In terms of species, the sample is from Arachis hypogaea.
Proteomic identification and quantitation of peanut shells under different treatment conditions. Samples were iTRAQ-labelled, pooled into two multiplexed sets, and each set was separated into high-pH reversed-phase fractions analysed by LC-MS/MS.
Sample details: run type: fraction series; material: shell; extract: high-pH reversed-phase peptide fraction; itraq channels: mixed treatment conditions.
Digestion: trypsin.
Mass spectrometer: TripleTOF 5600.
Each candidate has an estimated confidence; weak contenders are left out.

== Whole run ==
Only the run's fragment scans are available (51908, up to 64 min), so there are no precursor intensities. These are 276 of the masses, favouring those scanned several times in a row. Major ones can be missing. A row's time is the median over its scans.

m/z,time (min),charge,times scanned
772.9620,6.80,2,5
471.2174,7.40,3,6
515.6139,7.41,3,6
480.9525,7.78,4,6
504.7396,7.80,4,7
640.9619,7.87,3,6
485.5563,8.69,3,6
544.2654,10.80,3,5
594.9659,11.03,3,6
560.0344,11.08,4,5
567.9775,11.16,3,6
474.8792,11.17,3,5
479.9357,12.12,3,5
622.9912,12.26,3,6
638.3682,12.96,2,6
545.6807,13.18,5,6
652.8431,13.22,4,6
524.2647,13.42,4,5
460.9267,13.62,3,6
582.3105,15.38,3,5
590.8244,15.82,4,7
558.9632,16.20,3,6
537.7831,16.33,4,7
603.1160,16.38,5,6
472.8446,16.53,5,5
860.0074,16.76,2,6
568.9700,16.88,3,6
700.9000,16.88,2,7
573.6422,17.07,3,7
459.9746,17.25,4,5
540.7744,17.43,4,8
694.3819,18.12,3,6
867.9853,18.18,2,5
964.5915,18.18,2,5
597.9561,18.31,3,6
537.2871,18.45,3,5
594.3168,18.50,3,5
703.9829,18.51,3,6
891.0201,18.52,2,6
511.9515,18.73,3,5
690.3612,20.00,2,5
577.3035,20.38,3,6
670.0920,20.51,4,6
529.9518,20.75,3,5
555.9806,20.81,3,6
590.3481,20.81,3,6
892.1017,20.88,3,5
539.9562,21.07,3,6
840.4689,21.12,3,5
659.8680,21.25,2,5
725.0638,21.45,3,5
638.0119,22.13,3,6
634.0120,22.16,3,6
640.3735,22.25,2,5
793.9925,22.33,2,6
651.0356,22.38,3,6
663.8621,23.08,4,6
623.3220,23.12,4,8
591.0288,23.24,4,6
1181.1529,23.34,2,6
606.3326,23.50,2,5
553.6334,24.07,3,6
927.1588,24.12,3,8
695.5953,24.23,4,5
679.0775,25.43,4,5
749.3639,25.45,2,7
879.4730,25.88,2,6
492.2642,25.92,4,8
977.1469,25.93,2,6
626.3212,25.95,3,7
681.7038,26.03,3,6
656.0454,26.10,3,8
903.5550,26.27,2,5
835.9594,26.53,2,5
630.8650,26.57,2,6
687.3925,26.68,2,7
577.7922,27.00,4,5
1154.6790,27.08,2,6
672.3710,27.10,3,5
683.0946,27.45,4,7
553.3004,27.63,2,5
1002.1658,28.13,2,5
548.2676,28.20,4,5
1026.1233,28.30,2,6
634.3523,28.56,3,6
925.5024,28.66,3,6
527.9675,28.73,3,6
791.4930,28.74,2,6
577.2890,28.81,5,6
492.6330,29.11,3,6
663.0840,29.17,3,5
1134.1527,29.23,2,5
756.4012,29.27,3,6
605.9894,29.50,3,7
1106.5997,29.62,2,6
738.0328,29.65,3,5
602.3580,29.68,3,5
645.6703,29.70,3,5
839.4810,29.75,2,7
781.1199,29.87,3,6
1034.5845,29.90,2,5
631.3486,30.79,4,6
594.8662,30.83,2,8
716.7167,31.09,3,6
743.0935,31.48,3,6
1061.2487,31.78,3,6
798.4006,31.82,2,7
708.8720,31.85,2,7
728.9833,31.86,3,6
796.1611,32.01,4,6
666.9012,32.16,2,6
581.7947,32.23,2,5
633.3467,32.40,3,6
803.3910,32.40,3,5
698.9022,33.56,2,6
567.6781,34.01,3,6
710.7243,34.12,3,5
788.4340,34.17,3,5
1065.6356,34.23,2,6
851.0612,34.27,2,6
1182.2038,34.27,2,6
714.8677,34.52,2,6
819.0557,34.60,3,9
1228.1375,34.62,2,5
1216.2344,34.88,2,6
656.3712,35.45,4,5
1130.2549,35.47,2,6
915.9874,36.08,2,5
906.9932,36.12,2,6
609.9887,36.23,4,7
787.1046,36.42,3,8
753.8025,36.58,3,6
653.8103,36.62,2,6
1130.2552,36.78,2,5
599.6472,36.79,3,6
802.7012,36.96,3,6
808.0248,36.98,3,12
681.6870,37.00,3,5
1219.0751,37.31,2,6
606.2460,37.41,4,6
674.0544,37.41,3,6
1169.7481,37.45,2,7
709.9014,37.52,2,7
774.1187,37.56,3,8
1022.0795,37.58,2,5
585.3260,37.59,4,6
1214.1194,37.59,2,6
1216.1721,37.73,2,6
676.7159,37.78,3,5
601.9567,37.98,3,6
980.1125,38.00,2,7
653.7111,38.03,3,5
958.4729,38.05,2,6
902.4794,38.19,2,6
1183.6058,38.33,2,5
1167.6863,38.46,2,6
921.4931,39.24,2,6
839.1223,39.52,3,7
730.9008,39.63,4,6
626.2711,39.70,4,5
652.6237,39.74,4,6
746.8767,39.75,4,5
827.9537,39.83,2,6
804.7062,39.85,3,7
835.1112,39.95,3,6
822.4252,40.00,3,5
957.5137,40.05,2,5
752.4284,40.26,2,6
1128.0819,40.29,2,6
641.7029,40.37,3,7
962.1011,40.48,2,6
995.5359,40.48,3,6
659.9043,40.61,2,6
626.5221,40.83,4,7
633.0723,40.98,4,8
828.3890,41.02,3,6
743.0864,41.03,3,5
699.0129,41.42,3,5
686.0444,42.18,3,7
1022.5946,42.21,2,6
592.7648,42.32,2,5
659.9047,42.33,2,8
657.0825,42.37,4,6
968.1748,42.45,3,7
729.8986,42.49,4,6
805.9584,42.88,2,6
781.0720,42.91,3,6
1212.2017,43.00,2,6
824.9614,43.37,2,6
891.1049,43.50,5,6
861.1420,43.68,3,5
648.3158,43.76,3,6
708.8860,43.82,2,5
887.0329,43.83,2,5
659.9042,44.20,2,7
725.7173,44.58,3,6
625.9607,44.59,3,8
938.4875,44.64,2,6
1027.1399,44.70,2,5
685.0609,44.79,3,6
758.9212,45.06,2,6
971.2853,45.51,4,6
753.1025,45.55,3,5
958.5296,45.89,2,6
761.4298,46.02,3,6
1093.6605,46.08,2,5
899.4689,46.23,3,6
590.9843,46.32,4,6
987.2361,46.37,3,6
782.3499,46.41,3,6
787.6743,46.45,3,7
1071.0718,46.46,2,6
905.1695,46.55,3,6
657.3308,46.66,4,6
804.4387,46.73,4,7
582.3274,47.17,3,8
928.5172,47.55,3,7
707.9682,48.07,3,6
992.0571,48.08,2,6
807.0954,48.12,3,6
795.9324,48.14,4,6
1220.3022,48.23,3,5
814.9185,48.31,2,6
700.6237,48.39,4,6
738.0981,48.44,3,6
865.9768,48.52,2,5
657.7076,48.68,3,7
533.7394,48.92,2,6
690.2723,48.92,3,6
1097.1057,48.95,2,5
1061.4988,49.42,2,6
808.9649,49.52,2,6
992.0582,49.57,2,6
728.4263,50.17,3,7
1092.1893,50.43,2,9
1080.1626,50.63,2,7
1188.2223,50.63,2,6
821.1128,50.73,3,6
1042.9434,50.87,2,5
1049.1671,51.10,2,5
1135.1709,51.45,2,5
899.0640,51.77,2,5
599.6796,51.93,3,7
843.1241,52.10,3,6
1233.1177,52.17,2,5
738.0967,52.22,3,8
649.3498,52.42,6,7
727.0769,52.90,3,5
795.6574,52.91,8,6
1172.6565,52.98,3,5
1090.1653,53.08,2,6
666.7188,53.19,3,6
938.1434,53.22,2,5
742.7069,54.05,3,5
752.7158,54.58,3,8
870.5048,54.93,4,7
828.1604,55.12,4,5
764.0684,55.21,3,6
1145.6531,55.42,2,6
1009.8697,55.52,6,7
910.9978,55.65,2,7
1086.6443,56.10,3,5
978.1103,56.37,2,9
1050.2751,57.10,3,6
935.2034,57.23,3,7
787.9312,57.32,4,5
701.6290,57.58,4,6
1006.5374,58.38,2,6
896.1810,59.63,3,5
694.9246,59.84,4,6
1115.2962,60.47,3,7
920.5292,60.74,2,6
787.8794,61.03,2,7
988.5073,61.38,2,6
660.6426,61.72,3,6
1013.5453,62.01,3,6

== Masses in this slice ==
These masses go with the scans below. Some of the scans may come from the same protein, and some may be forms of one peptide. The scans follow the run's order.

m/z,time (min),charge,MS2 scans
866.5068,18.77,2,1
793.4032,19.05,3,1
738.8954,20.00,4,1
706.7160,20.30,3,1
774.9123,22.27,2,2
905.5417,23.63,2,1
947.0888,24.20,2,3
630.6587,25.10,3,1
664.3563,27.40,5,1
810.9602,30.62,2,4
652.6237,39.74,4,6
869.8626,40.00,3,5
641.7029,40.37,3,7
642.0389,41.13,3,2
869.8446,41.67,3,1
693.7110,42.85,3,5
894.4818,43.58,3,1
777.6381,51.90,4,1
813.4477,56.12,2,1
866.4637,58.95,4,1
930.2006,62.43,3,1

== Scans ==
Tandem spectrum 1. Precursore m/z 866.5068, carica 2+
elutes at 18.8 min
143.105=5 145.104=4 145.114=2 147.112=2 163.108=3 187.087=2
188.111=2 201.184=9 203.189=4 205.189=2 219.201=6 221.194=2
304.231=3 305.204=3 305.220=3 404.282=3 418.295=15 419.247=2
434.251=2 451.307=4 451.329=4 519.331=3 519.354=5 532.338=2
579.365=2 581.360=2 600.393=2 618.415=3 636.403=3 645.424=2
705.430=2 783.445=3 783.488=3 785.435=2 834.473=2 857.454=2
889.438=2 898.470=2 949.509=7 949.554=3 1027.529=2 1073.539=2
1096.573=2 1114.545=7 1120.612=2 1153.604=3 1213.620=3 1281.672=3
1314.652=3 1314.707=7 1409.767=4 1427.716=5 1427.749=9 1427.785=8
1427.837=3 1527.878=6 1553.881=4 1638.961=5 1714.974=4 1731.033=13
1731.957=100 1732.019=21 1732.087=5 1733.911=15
Shortlist:
1. [iTRAQ8plex]-ITVSEDFGQK[iTRAQ8plex]	99%
Peak labels:
y1 +K[iTRAQ8plex]	451.307
y2 +Q	579.365
y3 +G	636.403
y6 +EDF	1027.529
y7 +S	1114.545
y8 +V	1213.620
y9 +T	1314.707
b1 +[iTRAQ8plex]-I	418.295
b2 +T	519.354
b3 +V	618.415
b4 +S	705.430
b5 +E	834.473
b6 +D	949.509
b7 +F	1096.573
b8 +G	1153.604
b9 +Q	1281.672
b3-H2O	600.393
p	1731.957

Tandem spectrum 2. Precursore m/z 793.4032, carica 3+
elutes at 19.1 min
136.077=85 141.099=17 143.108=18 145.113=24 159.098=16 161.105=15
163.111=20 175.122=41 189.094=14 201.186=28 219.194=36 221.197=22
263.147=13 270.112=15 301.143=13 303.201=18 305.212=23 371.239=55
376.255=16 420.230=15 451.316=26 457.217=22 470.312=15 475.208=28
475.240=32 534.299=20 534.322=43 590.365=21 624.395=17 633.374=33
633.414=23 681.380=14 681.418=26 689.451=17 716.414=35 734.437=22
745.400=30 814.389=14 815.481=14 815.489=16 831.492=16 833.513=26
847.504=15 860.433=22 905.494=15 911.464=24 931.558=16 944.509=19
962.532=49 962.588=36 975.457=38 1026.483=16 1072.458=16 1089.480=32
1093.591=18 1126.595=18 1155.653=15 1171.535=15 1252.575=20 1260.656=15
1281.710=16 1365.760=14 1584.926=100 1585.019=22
Shortlist:
1. [iTRAQ8plex]-TQVTVEYYNDN[Deamidated]GAM[Oxidation]VPVR picked at isotope +1	65%
Peak labels:
y1 +R	175.122
y3 +PV	371.239
y4 +V	470.312
y7 +GAM[Oxidation]	745.400
y8 +N[Deamidated]	860.433
y9 +D	975.457
y10 +N	1089.480
y11 +Y	1252.575
b2 +[iTRAQ8plex]-TQ	534.322
b4 +VT	734.437
b5 +V	833.513
b6 +E	962.532
y9-CH4SO	911.464
y10-NH3	1072.458
b4-H2O	716.414
b5-H2O	815.489
Imm-Y	136.077
intact tag	305.212

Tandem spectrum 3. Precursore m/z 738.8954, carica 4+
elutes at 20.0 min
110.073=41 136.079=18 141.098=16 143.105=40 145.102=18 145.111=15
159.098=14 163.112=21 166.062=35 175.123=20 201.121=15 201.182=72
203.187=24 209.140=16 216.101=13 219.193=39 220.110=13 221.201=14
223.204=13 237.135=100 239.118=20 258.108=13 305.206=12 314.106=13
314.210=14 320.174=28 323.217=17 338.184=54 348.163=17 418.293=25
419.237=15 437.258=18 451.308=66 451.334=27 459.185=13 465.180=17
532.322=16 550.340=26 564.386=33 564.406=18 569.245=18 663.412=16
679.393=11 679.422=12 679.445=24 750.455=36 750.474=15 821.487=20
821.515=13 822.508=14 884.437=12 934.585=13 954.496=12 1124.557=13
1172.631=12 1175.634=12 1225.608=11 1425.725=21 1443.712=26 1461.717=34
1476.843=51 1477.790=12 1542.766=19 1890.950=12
Shortlist:
1. VHTVLISTQHDETVTNDQIAADLK[iTRAQ8plex]	99%
Peak labels:
y2 +LK[iTRAQ8plex]	564.406
y3 +D	679.422
y4 +A	750.474
y5 +A	821.515
y6 +I	934.585
b2 +VH	237.135
b3 +T	338.184
b4 +V	437.258
b5 +L	550.340
b6 +I	663.412
b7 +S	750.455
b13	1461.717
b17	1890.950
b3-H2O	320.174
b4-H2O	419.237
b5-H2O	532.322
b13-H2O	1443.712
b14-H2O	1542.766
a2	209.140
int. AAD	258.108
int. TVL	314.210
int. TNDQ	459.185
Imm-H	110.073

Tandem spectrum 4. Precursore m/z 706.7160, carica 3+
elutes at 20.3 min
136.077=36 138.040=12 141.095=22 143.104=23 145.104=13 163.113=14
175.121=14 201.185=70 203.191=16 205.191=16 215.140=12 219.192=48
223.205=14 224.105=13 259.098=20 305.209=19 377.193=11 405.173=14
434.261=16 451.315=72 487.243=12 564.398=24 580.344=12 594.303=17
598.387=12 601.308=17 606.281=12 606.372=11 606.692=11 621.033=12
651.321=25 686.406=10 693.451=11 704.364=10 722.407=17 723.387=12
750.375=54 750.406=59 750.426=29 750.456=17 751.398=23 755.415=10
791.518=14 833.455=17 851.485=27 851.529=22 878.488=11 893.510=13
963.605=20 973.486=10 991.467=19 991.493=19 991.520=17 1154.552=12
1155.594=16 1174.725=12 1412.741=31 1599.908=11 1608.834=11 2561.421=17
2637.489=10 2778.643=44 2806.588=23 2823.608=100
Shortlist:
1. [iTRAQ8plex]-SSDGVPSGYITGEIK[iTRAQ8plex]	99%
Peak labels:
y1 +K[iTRAQ8plex]	451.315
y2 +I	564.398
y3 +E	693.451
y4 +G	750.456
y5 +T	851.529
b3 +[iTRAQ8plex]-SSD	594.303
b4 +G	651.321
b5 +V	750.406
b8 +PSG	991.493
b9 +Y	1154.552
b8-H2O	973.486
int. PSGY	405.173
Imm-Y	136.077
intact tag	305.209

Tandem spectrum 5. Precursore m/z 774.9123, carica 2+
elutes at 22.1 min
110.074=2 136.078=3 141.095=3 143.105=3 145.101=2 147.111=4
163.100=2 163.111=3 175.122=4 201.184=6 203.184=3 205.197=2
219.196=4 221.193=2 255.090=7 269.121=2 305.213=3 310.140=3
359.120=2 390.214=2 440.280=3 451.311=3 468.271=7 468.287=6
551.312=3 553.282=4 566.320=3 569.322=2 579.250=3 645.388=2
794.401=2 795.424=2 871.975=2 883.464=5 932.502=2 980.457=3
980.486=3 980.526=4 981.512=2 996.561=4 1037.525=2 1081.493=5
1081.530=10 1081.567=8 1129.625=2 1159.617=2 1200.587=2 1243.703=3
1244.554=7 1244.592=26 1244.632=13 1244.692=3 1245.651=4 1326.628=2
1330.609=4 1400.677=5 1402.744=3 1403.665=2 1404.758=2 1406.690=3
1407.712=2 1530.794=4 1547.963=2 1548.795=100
Shortlist:
1. [iTRAQ8plex]-YTWQIYSQR	99%
Peak labels:
y1 +R	175.122
y3 +SQ	390.214
y4 +Y	553.282
y6 +QI	794.401
y7 +W	980.486
y8 +T	1081.530
b1 +[iTRAQ8plex]-Y	468.271
b2 +T	569.322
b4 +WQ	883.464
b5 +I	996.561
b6 +Y	1159.617
b2-H2O	551.312
a1	440.280
Imm-Y	136.078
intact tag	305.213

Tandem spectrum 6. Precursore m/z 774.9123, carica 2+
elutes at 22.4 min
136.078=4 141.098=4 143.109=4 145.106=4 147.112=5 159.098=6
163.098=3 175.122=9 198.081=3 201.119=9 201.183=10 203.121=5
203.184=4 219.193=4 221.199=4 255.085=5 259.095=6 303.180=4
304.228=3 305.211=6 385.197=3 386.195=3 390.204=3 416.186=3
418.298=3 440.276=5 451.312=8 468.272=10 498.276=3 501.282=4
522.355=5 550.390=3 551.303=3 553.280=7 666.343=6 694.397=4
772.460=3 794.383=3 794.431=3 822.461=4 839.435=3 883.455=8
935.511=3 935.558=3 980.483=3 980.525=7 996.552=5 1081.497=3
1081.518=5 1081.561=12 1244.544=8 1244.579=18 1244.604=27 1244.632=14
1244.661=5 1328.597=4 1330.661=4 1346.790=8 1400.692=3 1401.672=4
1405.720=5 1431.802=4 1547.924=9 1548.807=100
The same precursor as scan 5 and at about the same time. The peaks in common include scan 5's b1, b4, b5, y1, y3, y4 and y7.
Shortlist:
1. [iTRAQ8plex]-YTWQIYSQR	99%
Peak labels:
y1 +R	175.122
y2 +Q	303.180
y3 +S	390.204
y4 +Y	553.280
y6 +QI	794.431
y7 +W	980.483
y8 +T	1081.561
b1 +[iTRAQ8plex]-Y	468.272
b4 +TWQ	883.455
b5 +I	996.552
b2-H2O	551.303
a1	440.276
Imm-Y	136.078

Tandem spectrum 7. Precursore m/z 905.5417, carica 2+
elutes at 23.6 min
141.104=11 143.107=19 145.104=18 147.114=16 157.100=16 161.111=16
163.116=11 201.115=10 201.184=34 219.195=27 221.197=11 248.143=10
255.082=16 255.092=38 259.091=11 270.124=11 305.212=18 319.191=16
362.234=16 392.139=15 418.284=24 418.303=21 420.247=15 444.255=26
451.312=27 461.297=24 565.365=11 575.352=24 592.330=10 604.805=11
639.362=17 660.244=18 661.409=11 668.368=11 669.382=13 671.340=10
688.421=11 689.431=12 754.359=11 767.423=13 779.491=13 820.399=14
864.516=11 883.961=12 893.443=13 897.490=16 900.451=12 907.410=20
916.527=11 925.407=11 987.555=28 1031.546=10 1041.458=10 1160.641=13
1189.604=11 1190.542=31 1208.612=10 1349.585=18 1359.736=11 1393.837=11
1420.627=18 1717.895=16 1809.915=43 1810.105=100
Shortlist:
1. [iTRAQ8plex]-GVNIVEDSLQK[iTRAQ8plex]	90%
Peak labels:
y1 +K[iTRAQ8plex]	451.312
y4 +SLQ	779.491
b1 +[iTRAQ8plex]-G	362.234
b2 +V	461.297
b3 +N	575.352
b4 +I	688.421
b6 +VE	916.527
b7 +D	1031.546
b10 +SLQ	1359.736
intact tag	305.212

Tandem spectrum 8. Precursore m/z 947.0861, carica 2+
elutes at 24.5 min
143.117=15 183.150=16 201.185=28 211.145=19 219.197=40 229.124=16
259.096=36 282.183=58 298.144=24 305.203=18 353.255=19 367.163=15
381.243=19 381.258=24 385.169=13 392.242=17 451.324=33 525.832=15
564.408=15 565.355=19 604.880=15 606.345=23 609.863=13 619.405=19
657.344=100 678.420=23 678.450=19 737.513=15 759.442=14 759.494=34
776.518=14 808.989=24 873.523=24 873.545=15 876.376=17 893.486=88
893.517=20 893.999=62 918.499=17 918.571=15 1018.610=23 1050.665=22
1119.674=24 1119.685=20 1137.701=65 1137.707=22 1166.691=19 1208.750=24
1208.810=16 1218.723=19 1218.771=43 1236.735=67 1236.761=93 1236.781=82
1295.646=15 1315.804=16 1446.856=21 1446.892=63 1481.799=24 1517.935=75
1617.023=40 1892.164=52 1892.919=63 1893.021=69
Shortlist:
1. [iTRAQ8plex]-K[iTRAQ8plex]LAESVPLAVEE	99%
Peak labels:
y6	657.344
b1 +[iTRAQ8plex]-K[iTRAQ8plex]	737.513
b4 +LAE	1050.665
b5 +S	1137.707
b6 +V	1236.781
b8 +PL	1446.892
b9 +A	1517.935
b9^2	759.494
b10 +V	1617.023
b11^2 +E	873.545
y2-H2O	259.096
b5-H2O	1119.685
b6-H2O	1218.771
b7-H2O	1315.804
int. PLA	282.183

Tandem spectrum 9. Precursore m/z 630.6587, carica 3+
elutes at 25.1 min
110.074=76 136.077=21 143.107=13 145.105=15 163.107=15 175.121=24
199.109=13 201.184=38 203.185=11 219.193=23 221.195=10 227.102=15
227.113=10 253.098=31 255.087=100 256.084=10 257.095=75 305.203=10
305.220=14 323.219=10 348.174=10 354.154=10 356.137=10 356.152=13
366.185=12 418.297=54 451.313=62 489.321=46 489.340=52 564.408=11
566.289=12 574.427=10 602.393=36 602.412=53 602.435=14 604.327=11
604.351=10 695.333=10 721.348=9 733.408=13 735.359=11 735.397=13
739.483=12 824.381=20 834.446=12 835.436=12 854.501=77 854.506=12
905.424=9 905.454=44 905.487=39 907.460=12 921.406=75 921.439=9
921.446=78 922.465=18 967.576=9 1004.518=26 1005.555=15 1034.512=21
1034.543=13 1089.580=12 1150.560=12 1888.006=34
Shortlist:
1. [iTRAQ8plex]-NM[Oxidation]EMPARMTGK[iTRAQ8plex]	40%
Peak labels:
y1 +K[iTRAQ8plex]	451.313
y3^2 +TG	305.203
y6 +ARM	967.576
b2 +[iTRAQ8plex]-NM[Oxidation]	566.289
b3 +E	695.333
b7	1150.560
b5-H2O	905.424

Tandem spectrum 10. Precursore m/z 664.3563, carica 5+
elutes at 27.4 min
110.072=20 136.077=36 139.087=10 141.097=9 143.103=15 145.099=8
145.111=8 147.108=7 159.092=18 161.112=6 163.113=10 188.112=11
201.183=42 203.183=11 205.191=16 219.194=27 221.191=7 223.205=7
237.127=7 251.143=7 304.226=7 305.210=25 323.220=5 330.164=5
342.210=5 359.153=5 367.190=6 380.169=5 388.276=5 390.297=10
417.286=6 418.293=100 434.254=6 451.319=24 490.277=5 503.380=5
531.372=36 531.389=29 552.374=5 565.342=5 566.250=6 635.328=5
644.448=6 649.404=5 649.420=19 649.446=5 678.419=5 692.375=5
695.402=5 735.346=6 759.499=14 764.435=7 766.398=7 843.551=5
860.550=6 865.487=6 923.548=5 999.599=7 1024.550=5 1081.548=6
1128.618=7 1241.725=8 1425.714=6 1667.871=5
Shortlist:
1. [iTRAQ8plex]-IIIDTYGGWGAHGGGAFSGK[iTRAQ8plex]DPTK[iTRAQ8plex]	90%
Peak labels:
y1 +K[iTRAQ8plex]	451.319
y2 +T	552.374
y3 +P	649.420
y4 +D	764.435
y12^2	865.487
b1 +[iTRAQ8plex]-I	418.293
b2 +I	531.389
b4 +ID	759.499
b5 +T	860.550
b23-NH3^2	1425.714
a1	390.297
a2	503.380
int. IDT	330.164
Imm-H	110.072
Imm-Y	136.077
Imm-W	159.092

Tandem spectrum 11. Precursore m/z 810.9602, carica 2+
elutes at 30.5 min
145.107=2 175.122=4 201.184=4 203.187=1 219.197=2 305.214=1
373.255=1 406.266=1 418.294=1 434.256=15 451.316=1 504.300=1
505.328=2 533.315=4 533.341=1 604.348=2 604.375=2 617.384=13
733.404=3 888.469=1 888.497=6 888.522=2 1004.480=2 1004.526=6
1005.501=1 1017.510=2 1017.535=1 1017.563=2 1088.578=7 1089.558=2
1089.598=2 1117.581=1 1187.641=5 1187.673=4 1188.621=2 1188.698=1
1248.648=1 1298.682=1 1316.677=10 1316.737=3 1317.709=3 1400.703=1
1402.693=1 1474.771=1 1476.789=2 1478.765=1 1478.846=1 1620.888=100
Shortlist:
1. [iTRAQ8plex]-EVAEGVDLMVVR	99%
Peak labels:
y1 +R	175.122
y3 +VV	373.255
y4 +M	504.300
y5 +L	617.384
y8 +GVD	888.497
y9 +E	1017.535
y10 +A	1088.578
y11 +V	1187.641
b1 +[iTRAQ8plex]-E	434.256
b2 +V	533.315
b4 +AE	733.404
b7 +GVD	1004.526
b9 +LM	1248.648
a1	406.266
a2	505.328
p	1620.888
intact tag	305.214

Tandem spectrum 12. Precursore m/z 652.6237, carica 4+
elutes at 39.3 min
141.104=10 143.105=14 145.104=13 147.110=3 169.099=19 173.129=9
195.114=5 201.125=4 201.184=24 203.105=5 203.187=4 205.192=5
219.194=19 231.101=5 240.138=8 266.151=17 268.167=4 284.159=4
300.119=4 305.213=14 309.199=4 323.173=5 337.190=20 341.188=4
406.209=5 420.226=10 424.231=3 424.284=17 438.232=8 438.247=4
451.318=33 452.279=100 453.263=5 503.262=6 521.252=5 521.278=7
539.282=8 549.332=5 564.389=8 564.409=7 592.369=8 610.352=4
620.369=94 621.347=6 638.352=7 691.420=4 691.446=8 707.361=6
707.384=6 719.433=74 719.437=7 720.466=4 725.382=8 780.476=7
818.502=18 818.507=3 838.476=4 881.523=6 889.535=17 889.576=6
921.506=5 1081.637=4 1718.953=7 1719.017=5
Shortlist:
1. [iTRAQ8plex]-FPAVVAPPAATTVSLTESIK[iTRAQ8plex]	99%
Peak labels:
y1 +K[iTRAQ8plex]	451.318
y4 +ESI	780.476
y5 +T	881.523
y7 +SL	1081.637
b1 +[iTRAQ8plex]-F	452.279
b2 +P	549.332
b3 +A	620.369
b4 +V	719.437
b5 +V	818.507
b6 +A	889.535
a1	424.284
a3	592.369
a4	691.446
int. TV-CO	173.129
int. PP	195.114
int. TV	201.125
int. APP	266.151
int. PAV	268.167
int. PPAAT	438.232
int. PPAATT	539.282
intact tag	305.213

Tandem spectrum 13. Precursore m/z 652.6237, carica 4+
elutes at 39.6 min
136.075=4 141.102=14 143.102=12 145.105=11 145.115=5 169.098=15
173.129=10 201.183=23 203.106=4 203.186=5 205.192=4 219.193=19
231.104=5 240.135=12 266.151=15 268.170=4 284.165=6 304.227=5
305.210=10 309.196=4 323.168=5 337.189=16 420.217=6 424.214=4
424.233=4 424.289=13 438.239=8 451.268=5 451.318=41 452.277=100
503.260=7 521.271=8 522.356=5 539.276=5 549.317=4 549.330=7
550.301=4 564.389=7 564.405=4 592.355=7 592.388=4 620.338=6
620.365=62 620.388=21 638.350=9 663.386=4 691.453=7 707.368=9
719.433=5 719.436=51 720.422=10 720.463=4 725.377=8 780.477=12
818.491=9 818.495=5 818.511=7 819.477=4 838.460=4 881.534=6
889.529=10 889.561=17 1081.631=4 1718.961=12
The same precursor as scan 12 and at about the same time. Recurring here: that scan's b3, b4, b5, b6, y1, y4, y5 and y7.
Shortlist:
1. [iTRAQ8plex]-FPAVVAPPAATTVSLTESIK[iTRAQ8plex]	99%
Peak labels:
y1 +K[iTRAQ8plex]	451.318
y2 +I	564.405
y4 +ES	780.477
y5 +T	881.534
y7 +SL	1081.631
y14	1718.961
b1 +[iTRAQ8plex]-F	452.277
b2 +P	549.330
b3 +A	620.365
b4 +V	719.436
b5 +V	818.511
b6 +A	889.529
a1	424.289
a3	592.388
int. PAA	240.135
int. APP	266.151
int. PPAATT	539.276
intact tag	305.210

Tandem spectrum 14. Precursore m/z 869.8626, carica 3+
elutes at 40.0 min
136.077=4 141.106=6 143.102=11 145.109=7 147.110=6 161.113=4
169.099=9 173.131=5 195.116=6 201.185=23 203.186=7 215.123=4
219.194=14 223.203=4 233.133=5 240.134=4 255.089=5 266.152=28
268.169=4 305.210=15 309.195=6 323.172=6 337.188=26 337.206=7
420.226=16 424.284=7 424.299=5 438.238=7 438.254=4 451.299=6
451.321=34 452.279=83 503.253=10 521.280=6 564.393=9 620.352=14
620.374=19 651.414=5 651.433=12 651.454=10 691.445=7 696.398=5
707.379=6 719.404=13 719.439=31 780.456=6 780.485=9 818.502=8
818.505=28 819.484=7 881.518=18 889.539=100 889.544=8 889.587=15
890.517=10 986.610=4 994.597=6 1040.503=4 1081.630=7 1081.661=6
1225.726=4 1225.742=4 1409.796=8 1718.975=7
The same neutral mass as scan 12, at another charge. The peaks in common include that scan's b3, b4, b5, b6, y1, y4, y5 and y7.
Shortlist:
1. [iTRAQ8plex]-FPAVVAPPAATTVSLTESIK[iTRAQ8plex]	99%
Peak labels:
y1 +K[iTRAQ8plex]	451.321
y2 +I	564.393
y3 +S	651.433
y4 +E	780.485
y5 +T	881.518
y6 +L	994.597
y7 +S	1081.630
y14	1718.975
b1 +[iTRAQ8plex]-F	452.279
b3 +PA	620.374
b4 +V	719.439
b5 +V	818.505
b6 +A	889.544
b7 +P	986.610
b10 +PAA	1225.726
b12-H2O	1409.796
a1	424.284
a4	691.445
int. PAA	240.134
int. APPA	337.188
intact tag	305.210

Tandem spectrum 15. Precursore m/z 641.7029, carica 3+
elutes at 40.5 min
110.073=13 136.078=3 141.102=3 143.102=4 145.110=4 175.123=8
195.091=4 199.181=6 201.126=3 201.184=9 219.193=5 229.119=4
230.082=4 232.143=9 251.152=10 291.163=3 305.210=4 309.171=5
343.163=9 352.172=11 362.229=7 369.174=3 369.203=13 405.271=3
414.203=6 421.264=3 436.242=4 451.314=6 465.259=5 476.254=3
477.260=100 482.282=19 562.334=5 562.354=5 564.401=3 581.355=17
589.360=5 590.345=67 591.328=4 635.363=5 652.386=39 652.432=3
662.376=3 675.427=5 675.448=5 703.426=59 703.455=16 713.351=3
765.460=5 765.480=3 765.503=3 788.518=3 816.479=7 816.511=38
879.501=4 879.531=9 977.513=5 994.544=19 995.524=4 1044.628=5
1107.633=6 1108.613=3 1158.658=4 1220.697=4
Shortlist:
1. [iTRAQ8plex]-GDILLIDNLAVLHGR	99%
Peak labels:
y2 +GR	232.143
y3 +H	369.203
y4 +L	482.282
y5 +V	581.355
y6 +A	652.386
y7 +L	765.480
y8 +N	879.501
y9 +D	994.544
y10 +I	1107.633
y11 +L	1220.697
b1 +[iTRAQ8plex]-G	362.229
b2 +D	477.260
b3 +I	590.345
b4 +L	703.426
b5 +L	816.511
b7 +ID	1044.628
b8 +N	1158.658
y3-NH3	352.172
y4-NH3	465.259
y6-NH3	635.363
y9-NH3	977.513
a3	562.354
a5	788.518
int. DI	229.119
int. LH	251.152
int. IDN	343.163
Imm-H	110.073
intact tag	305.210

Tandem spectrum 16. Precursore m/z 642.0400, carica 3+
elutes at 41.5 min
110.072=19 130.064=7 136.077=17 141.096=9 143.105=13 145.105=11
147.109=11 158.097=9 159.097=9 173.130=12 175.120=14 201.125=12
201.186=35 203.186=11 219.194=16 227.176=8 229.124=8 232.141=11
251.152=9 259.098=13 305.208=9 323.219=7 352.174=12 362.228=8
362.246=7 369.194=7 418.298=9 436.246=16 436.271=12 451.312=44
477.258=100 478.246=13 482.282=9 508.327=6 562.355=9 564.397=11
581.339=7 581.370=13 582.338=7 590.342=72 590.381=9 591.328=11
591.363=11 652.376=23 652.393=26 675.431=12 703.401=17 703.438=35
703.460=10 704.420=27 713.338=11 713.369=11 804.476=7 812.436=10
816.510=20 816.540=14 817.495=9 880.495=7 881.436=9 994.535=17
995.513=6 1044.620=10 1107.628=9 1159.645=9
Against scan 15, this peptide measures about 1.01 Da heavier. The peaks in common include scan 15's b3, b4, b5, b7, y2, y3, y4 and y6. Moved by the same mass: scan 15's b8 to 1159.645, y8 to 880.495.
Shortlist:
1. [iTRAQ8plex]-GDILLIDN[Deamidated]LAVLHGR	90%
2. [iTRAQ8plex]-GDILLIDNLAVLHGR picked at isotope +1	10%
Peak labels, taking the likeliest candidate:
y1 +R	175.120
y2 +G	232.141
y3 +H	369.194
y4 +L	482.282
y6 +AV	652.393
y8 +N[Deamidated]L	880.495
y9 +D	995.513
b1 +[iTRAQ8plex]-G	362.228
b2 +D	477.258
b3 +I	590.342
b4 +L	703.438
b5 +L	816.510
b7 +ID	1044.620
b8 +N[Deamidated]	1159.645
y3-NH3	352.174
a3	562.355
a4	675.431
Imm-H	110.072

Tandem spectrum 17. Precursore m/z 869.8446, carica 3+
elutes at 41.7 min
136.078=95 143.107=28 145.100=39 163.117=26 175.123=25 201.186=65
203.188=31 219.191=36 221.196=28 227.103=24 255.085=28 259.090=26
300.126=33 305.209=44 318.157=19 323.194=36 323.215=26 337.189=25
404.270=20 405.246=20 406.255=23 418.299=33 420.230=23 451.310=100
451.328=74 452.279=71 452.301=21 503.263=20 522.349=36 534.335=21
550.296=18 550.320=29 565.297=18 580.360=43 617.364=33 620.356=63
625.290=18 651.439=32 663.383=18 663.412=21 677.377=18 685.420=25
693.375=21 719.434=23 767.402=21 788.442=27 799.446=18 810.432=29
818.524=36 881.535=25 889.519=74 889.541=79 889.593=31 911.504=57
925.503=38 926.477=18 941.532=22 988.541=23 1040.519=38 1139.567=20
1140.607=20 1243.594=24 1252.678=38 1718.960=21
Same neutral mass as scan 12, in a different charge state, but 2 min later. The peaks in common include scan 12's b1, b4, b5, b6, y1 and y5.
Shortlist:
1. [iTRAQ8plex]-FPAVVAPPAATTVSLTESIK[iTRAQ8plex]	90%
Peak labels:
y1 +K[iTRAQ8plex]	451.310
y3 +SI	651.439
y5 +TE	881.535
y14	1718.960
b1 +[iTRAQ8plex]-F	452.279
b4 +PAV	719.434
b5 +V	818.524
b6 +A	889.541
intact tag	305.209

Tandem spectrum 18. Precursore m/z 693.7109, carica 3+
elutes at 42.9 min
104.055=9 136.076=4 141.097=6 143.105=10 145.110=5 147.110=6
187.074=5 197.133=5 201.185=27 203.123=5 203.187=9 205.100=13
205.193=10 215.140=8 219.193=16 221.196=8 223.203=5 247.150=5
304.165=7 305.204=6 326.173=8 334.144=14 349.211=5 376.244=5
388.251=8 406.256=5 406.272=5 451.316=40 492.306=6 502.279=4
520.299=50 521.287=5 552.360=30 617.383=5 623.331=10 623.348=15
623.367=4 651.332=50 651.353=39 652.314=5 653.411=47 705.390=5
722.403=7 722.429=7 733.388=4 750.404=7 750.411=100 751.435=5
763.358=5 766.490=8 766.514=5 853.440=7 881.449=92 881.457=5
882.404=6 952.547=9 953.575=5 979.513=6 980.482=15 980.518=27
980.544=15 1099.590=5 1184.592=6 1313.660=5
Shortlist:
1. [iTRAQ8plex]-TNMVMVFGEITTK[iTRAQ8plex]	99%
Peak labels:
y1 +K[iTRAQ8plex]	451.316
y2 +T	552.360
y3 +T	653.411
y4 +I	766.490
y6 +GE	952.547
b1 +[iTRAQ8plex]-T	406.256
b2 +N	520.299
b3 +M	651.353
b4 +V	750.411
b5 +M	881.449
b6 +V	980.518
b8 +FG	1184.592
b9 +E	1313.660
b4-NH3	733.388
a2	492.306
a3	623.348
int. IT	215.140
int. VFG	304.165
Imm-M	104.055

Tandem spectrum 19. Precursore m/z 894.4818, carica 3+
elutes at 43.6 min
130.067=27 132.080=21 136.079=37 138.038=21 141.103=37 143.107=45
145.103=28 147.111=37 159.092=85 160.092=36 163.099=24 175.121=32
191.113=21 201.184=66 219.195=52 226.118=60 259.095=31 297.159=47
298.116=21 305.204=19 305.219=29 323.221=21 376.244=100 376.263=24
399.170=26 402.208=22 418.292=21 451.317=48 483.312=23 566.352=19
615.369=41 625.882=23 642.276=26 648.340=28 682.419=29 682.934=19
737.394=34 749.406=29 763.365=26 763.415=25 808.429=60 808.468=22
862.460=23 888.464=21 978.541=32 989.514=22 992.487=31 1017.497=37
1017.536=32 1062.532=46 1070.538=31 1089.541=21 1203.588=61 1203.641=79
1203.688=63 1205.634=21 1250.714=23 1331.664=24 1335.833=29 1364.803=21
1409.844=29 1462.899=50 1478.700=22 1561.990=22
Shortlist:
1. [iTRAQ8plex]-APAASGEEWQFPQAVAFSASGIR	99%
Peak labels:
y1 +R	175.121
y7	737.394
y8 +A	808.429
y10 +AV	978.541
y12 +PQ	1203.641
b1 +[iTRAQ8plex]-A	376.244
b4 +PAA	615.369
b7 +SGE	888.464
b8 +E	1017.497
b9 +W	1203.588
b10 +Q	1331.664
b11 +F	1478.700
y11-NH3	1089.541
a8	989.514
Imm-W	159.092

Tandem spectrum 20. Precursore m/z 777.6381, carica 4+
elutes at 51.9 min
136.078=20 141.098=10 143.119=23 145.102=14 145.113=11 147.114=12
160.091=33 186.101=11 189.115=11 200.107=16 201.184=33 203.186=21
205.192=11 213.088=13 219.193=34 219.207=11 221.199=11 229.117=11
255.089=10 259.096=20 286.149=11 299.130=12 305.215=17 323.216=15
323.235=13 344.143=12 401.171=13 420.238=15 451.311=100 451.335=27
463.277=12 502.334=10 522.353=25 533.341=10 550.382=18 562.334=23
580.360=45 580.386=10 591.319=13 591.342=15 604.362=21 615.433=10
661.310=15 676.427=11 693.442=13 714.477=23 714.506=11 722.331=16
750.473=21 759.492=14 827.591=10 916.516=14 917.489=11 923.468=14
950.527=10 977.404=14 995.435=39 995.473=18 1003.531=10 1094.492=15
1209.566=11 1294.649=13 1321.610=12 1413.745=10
Shortlist:
1. [iTRAQ8plex]-N[Deamidated]MGNTGDVNLYAQMIDDAEGLEK[iTRAQ8plex]	85%
Peak labels:
y1 +K[iTRAQ8plex]	451.311
y2 +E	580.360
y3 +L	693.442
y4 +G	750.473
y6 +AE	950.527
b1 +[iTRAQ8plex]-N[Deamidated]	420.238
b4 +MGN	722.331
b7 +TGD	995.435
b8 +V	1094.492
b10 +NL	1321.610
y3-NH3	676.427
int. IDD	344.143
Imm-Y	136.078

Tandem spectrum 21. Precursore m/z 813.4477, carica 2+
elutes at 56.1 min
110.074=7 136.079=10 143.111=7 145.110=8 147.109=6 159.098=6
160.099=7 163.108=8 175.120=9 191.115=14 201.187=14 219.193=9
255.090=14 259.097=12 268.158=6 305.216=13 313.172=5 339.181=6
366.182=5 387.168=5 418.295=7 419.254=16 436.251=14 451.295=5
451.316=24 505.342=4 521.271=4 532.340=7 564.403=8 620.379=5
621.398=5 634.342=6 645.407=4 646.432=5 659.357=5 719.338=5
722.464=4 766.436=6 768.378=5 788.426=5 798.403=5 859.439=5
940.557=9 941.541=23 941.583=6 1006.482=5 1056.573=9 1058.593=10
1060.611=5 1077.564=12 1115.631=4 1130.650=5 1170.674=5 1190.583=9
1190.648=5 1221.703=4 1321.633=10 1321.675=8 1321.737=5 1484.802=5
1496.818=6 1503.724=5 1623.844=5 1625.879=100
Shortlist:
1. [iTRAQ8plex]-MLAFAEQLGWR	85%
Peak labels:
y1 +R	175.120
y5	659.357
y6 +E	788.426
y7 +A	859.439
y9 +AF	1077.564
y10 +L	1190.648
b1 +[iTRAQ8plex]-M	436.251
b3 +LA	620.379
p	1625.879
intact tag	305.216

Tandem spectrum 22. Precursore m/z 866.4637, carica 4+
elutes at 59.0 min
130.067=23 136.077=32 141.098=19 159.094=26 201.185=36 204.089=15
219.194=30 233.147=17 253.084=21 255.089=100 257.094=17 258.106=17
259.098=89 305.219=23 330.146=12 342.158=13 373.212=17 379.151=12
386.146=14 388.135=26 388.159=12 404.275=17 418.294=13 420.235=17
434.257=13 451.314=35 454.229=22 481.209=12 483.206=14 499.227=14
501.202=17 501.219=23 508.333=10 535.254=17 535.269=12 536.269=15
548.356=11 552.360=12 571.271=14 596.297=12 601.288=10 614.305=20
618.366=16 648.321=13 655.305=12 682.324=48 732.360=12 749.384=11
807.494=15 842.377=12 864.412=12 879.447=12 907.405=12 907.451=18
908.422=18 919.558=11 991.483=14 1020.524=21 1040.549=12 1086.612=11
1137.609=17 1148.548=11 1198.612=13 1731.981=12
Shortlist:
1. [iTRAQ8plex]-DDFPQLQFEAAWALTNIASGTSENTK[iTRAQ8plex]	90%
Peak labels:
y1 +K[iTRAQ8plex]	451.314
y2 +T	552.360
y7	1040.549
y9 +AS	1198.612
b1 +[iTRAQ8plex]-D	420.235
b2 +D	535.269
b3 +F	682.324
b6 +PQL	1020.524
Imm-W	159.094

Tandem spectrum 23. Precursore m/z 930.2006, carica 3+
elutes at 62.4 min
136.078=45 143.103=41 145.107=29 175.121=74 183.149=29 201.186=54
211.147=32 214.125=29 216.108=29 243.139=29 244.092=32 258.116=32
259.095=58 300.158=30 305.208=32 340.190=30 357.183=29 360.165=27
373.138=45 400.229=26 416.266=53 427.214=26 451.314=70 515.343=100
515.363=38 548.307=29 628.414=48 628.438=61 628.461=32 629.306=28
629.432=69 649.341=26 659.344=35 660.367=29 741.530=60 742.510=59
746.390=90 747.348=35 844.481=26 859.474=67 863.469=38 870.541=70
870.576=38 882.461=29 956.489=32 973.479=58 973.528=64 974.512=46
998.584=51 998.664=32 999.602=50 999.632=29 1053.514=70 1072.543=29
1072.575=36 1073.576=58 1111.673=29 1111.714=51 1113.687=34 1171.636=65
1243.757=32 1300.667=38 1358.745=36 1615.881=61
Shortlist: unidentified

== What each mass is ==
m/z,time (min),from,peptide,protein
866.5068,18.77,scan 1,[iTRAQ8plex]-ITVSEDFGQK[iTRAQ8plex],Agenet domain-containing protein (A0A444Z8R7)
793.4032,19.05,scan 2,[iTRAQ8plex]-TQVTVEYYNDN[Deamidated]GAM[Oxidation]VPVR picked at isotope +1 (uncertain),"S-adenosylmethionine synthase (A0A444YIX8), if the peptide is right"
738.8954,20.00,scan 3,VHTVLISTQHDETVTNDQIAADLK[iTRAQ8plex],S-adenosylmethionine synthase (A0A444YIX8)
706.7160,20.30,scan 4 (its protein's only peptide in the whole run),[iTRAQ8plex]-SSDGVPSGYITGEIK[iTRAQ8plex],TOG domain-containing protein (A0A444YMG4) (rests on one peptide)
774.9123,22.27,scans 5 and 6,[iTRAQ8plex]-YTWQIYSQR,Sucrose synthase (A0A445EPP4)
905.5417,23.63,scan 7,[iTRAQ8plex]-GVNIVEDSLQK[iTRAQ8plex],Agenet domain-containing protein (A0A444Z8R7)
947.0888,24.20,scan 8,[iTRAQ8plex]-K[iTRAQ8plex]LAESVPLAVEE,Sucrose synthase (A0A445EPP4)
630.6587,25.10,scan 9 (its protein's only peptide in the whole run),[iTRAQ8plex]-NM[Oxidation]EMPARMTGK[iTRAQ8plex] (only a guess),"PHD-type domain-containing protein (A0A445D713), if the peptide is right (rests on one peptide)"
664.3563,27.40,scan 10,[iTRAQ8plex]-IIIDTYGGWGAHGGGAFSGK[iTRAQ8plex]DPTK[iTRAQ8plex],S-adenosylmethionine synthase (A0A444YIX8)
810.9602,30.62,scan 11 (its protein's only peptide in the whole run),[iTRAQ8plex]-EVAEGVDLMVVR,Isopropylmalate dehydrogenase-like domain-containing protein (A0A445CCC7) (rests on one peptide)
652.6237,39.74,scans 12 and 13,[iTRAQ8plex]-FPAVVAPPAATTVSLTESIK[iTRAQ8plex],TauD/TfdA-like domain-containing protein (A0A444Y958)
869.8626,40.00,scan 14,[iTRAQ8plex]-FPAVVAPPAATTVSLTESIK[iTRAQ8plex],TauD/TfdA-like domain-containing protein (A0A444Y958)
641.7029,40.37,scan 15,[iTRAQ8plex]-GDILLIDNLAVLHGR,TauD/TfdA-like domain-containing protein (A0A444Y958)
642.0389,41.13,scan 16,[iTRAQ8plex]-GDILLIDN[Deamidated]LAVLHGR,TauD/TfdA-like domain-containing protein (A0A444Y958)
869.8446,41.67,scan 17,[iTRAQ8plex]-FPAVVAPPAATTVSLTESIK[iTRAQ8plex],TauD/TfdA-like domain-containing protein (A0A444Y958)
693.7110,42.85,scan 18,[iTRAQ8plex]-TNMVMVFGEITTK[iTRAQ8plex],S-adenosylmethionine synthase (A0A444YIX8)
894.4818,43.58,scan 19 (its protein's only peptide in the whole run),[iTRAQ8plex]-APAASGEEWQFPQAVAFSASGIR,BEACH-type PH domain-containing protein (A0A444ZLJ8) (rests on one peptide)
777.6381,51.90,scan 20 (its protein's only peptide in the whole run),[iTRAQ8plex]-N[Deamidated]MGNTGDVNLYAQMIDDAEGLEK[iTRAQ8plex],IBB domain-containing protein (A0A445BKU3) (rests on one peptide)
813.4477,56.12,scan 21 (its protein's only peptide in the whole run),[iTRAQ8plex]-MLAFAEQLGWR,ZF-HD dimerization-type domain-containing protein (A0A445BTK5) (rests on one peptide)
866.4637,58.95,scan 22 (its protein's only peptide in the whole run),[iTRAQ8plex]-DDFPQLQFEAAWALTNIASGTSENTK[iTRAQ8plex],IBB domain-containing protein (A0A445BKU3) (rests on one peptide)
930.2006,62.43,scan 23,unlabelled,-

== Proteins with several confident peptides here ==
- Scans 1 and 7: 2 peptides of Agenet domain-containing protein (Ahy_B05g078990, A0A444Z8R7). These scans cover residues 340-350 and 1254-1263 of its 2097 residues.
- Scans 3, 10 and 18: 3 peptides of S-adenosylmethionine synthase (Ahy_B06g080772, A0A444YIX8). These scans cover residues 50-62, 190-213 and 256-279 of its 394 residues. Scan 2 may belong here too.
- Scans 5, 6 and 8: 2 peptides of Sucrose synthase (Ahy_A01g001757, A0A445EPP4). These scans cover residues 751-759 and 795-806 of its 806 residues.
- Scans 12, 13, 14, 15, 16 and 17: 2 peptides of TauD/TfdA-like domain-containing protein (Ahy_B08g094426, A0A444Y958). These scans cover residues 23-42 and 286-300 of its 315 residues.
- Scans 20 and 22: 2 peptides of IBB domain-containing protein (Ahy_A09g044801, A0A445BKU3). These scans cover residues 129-154 and 450-472 of its 1183 residues.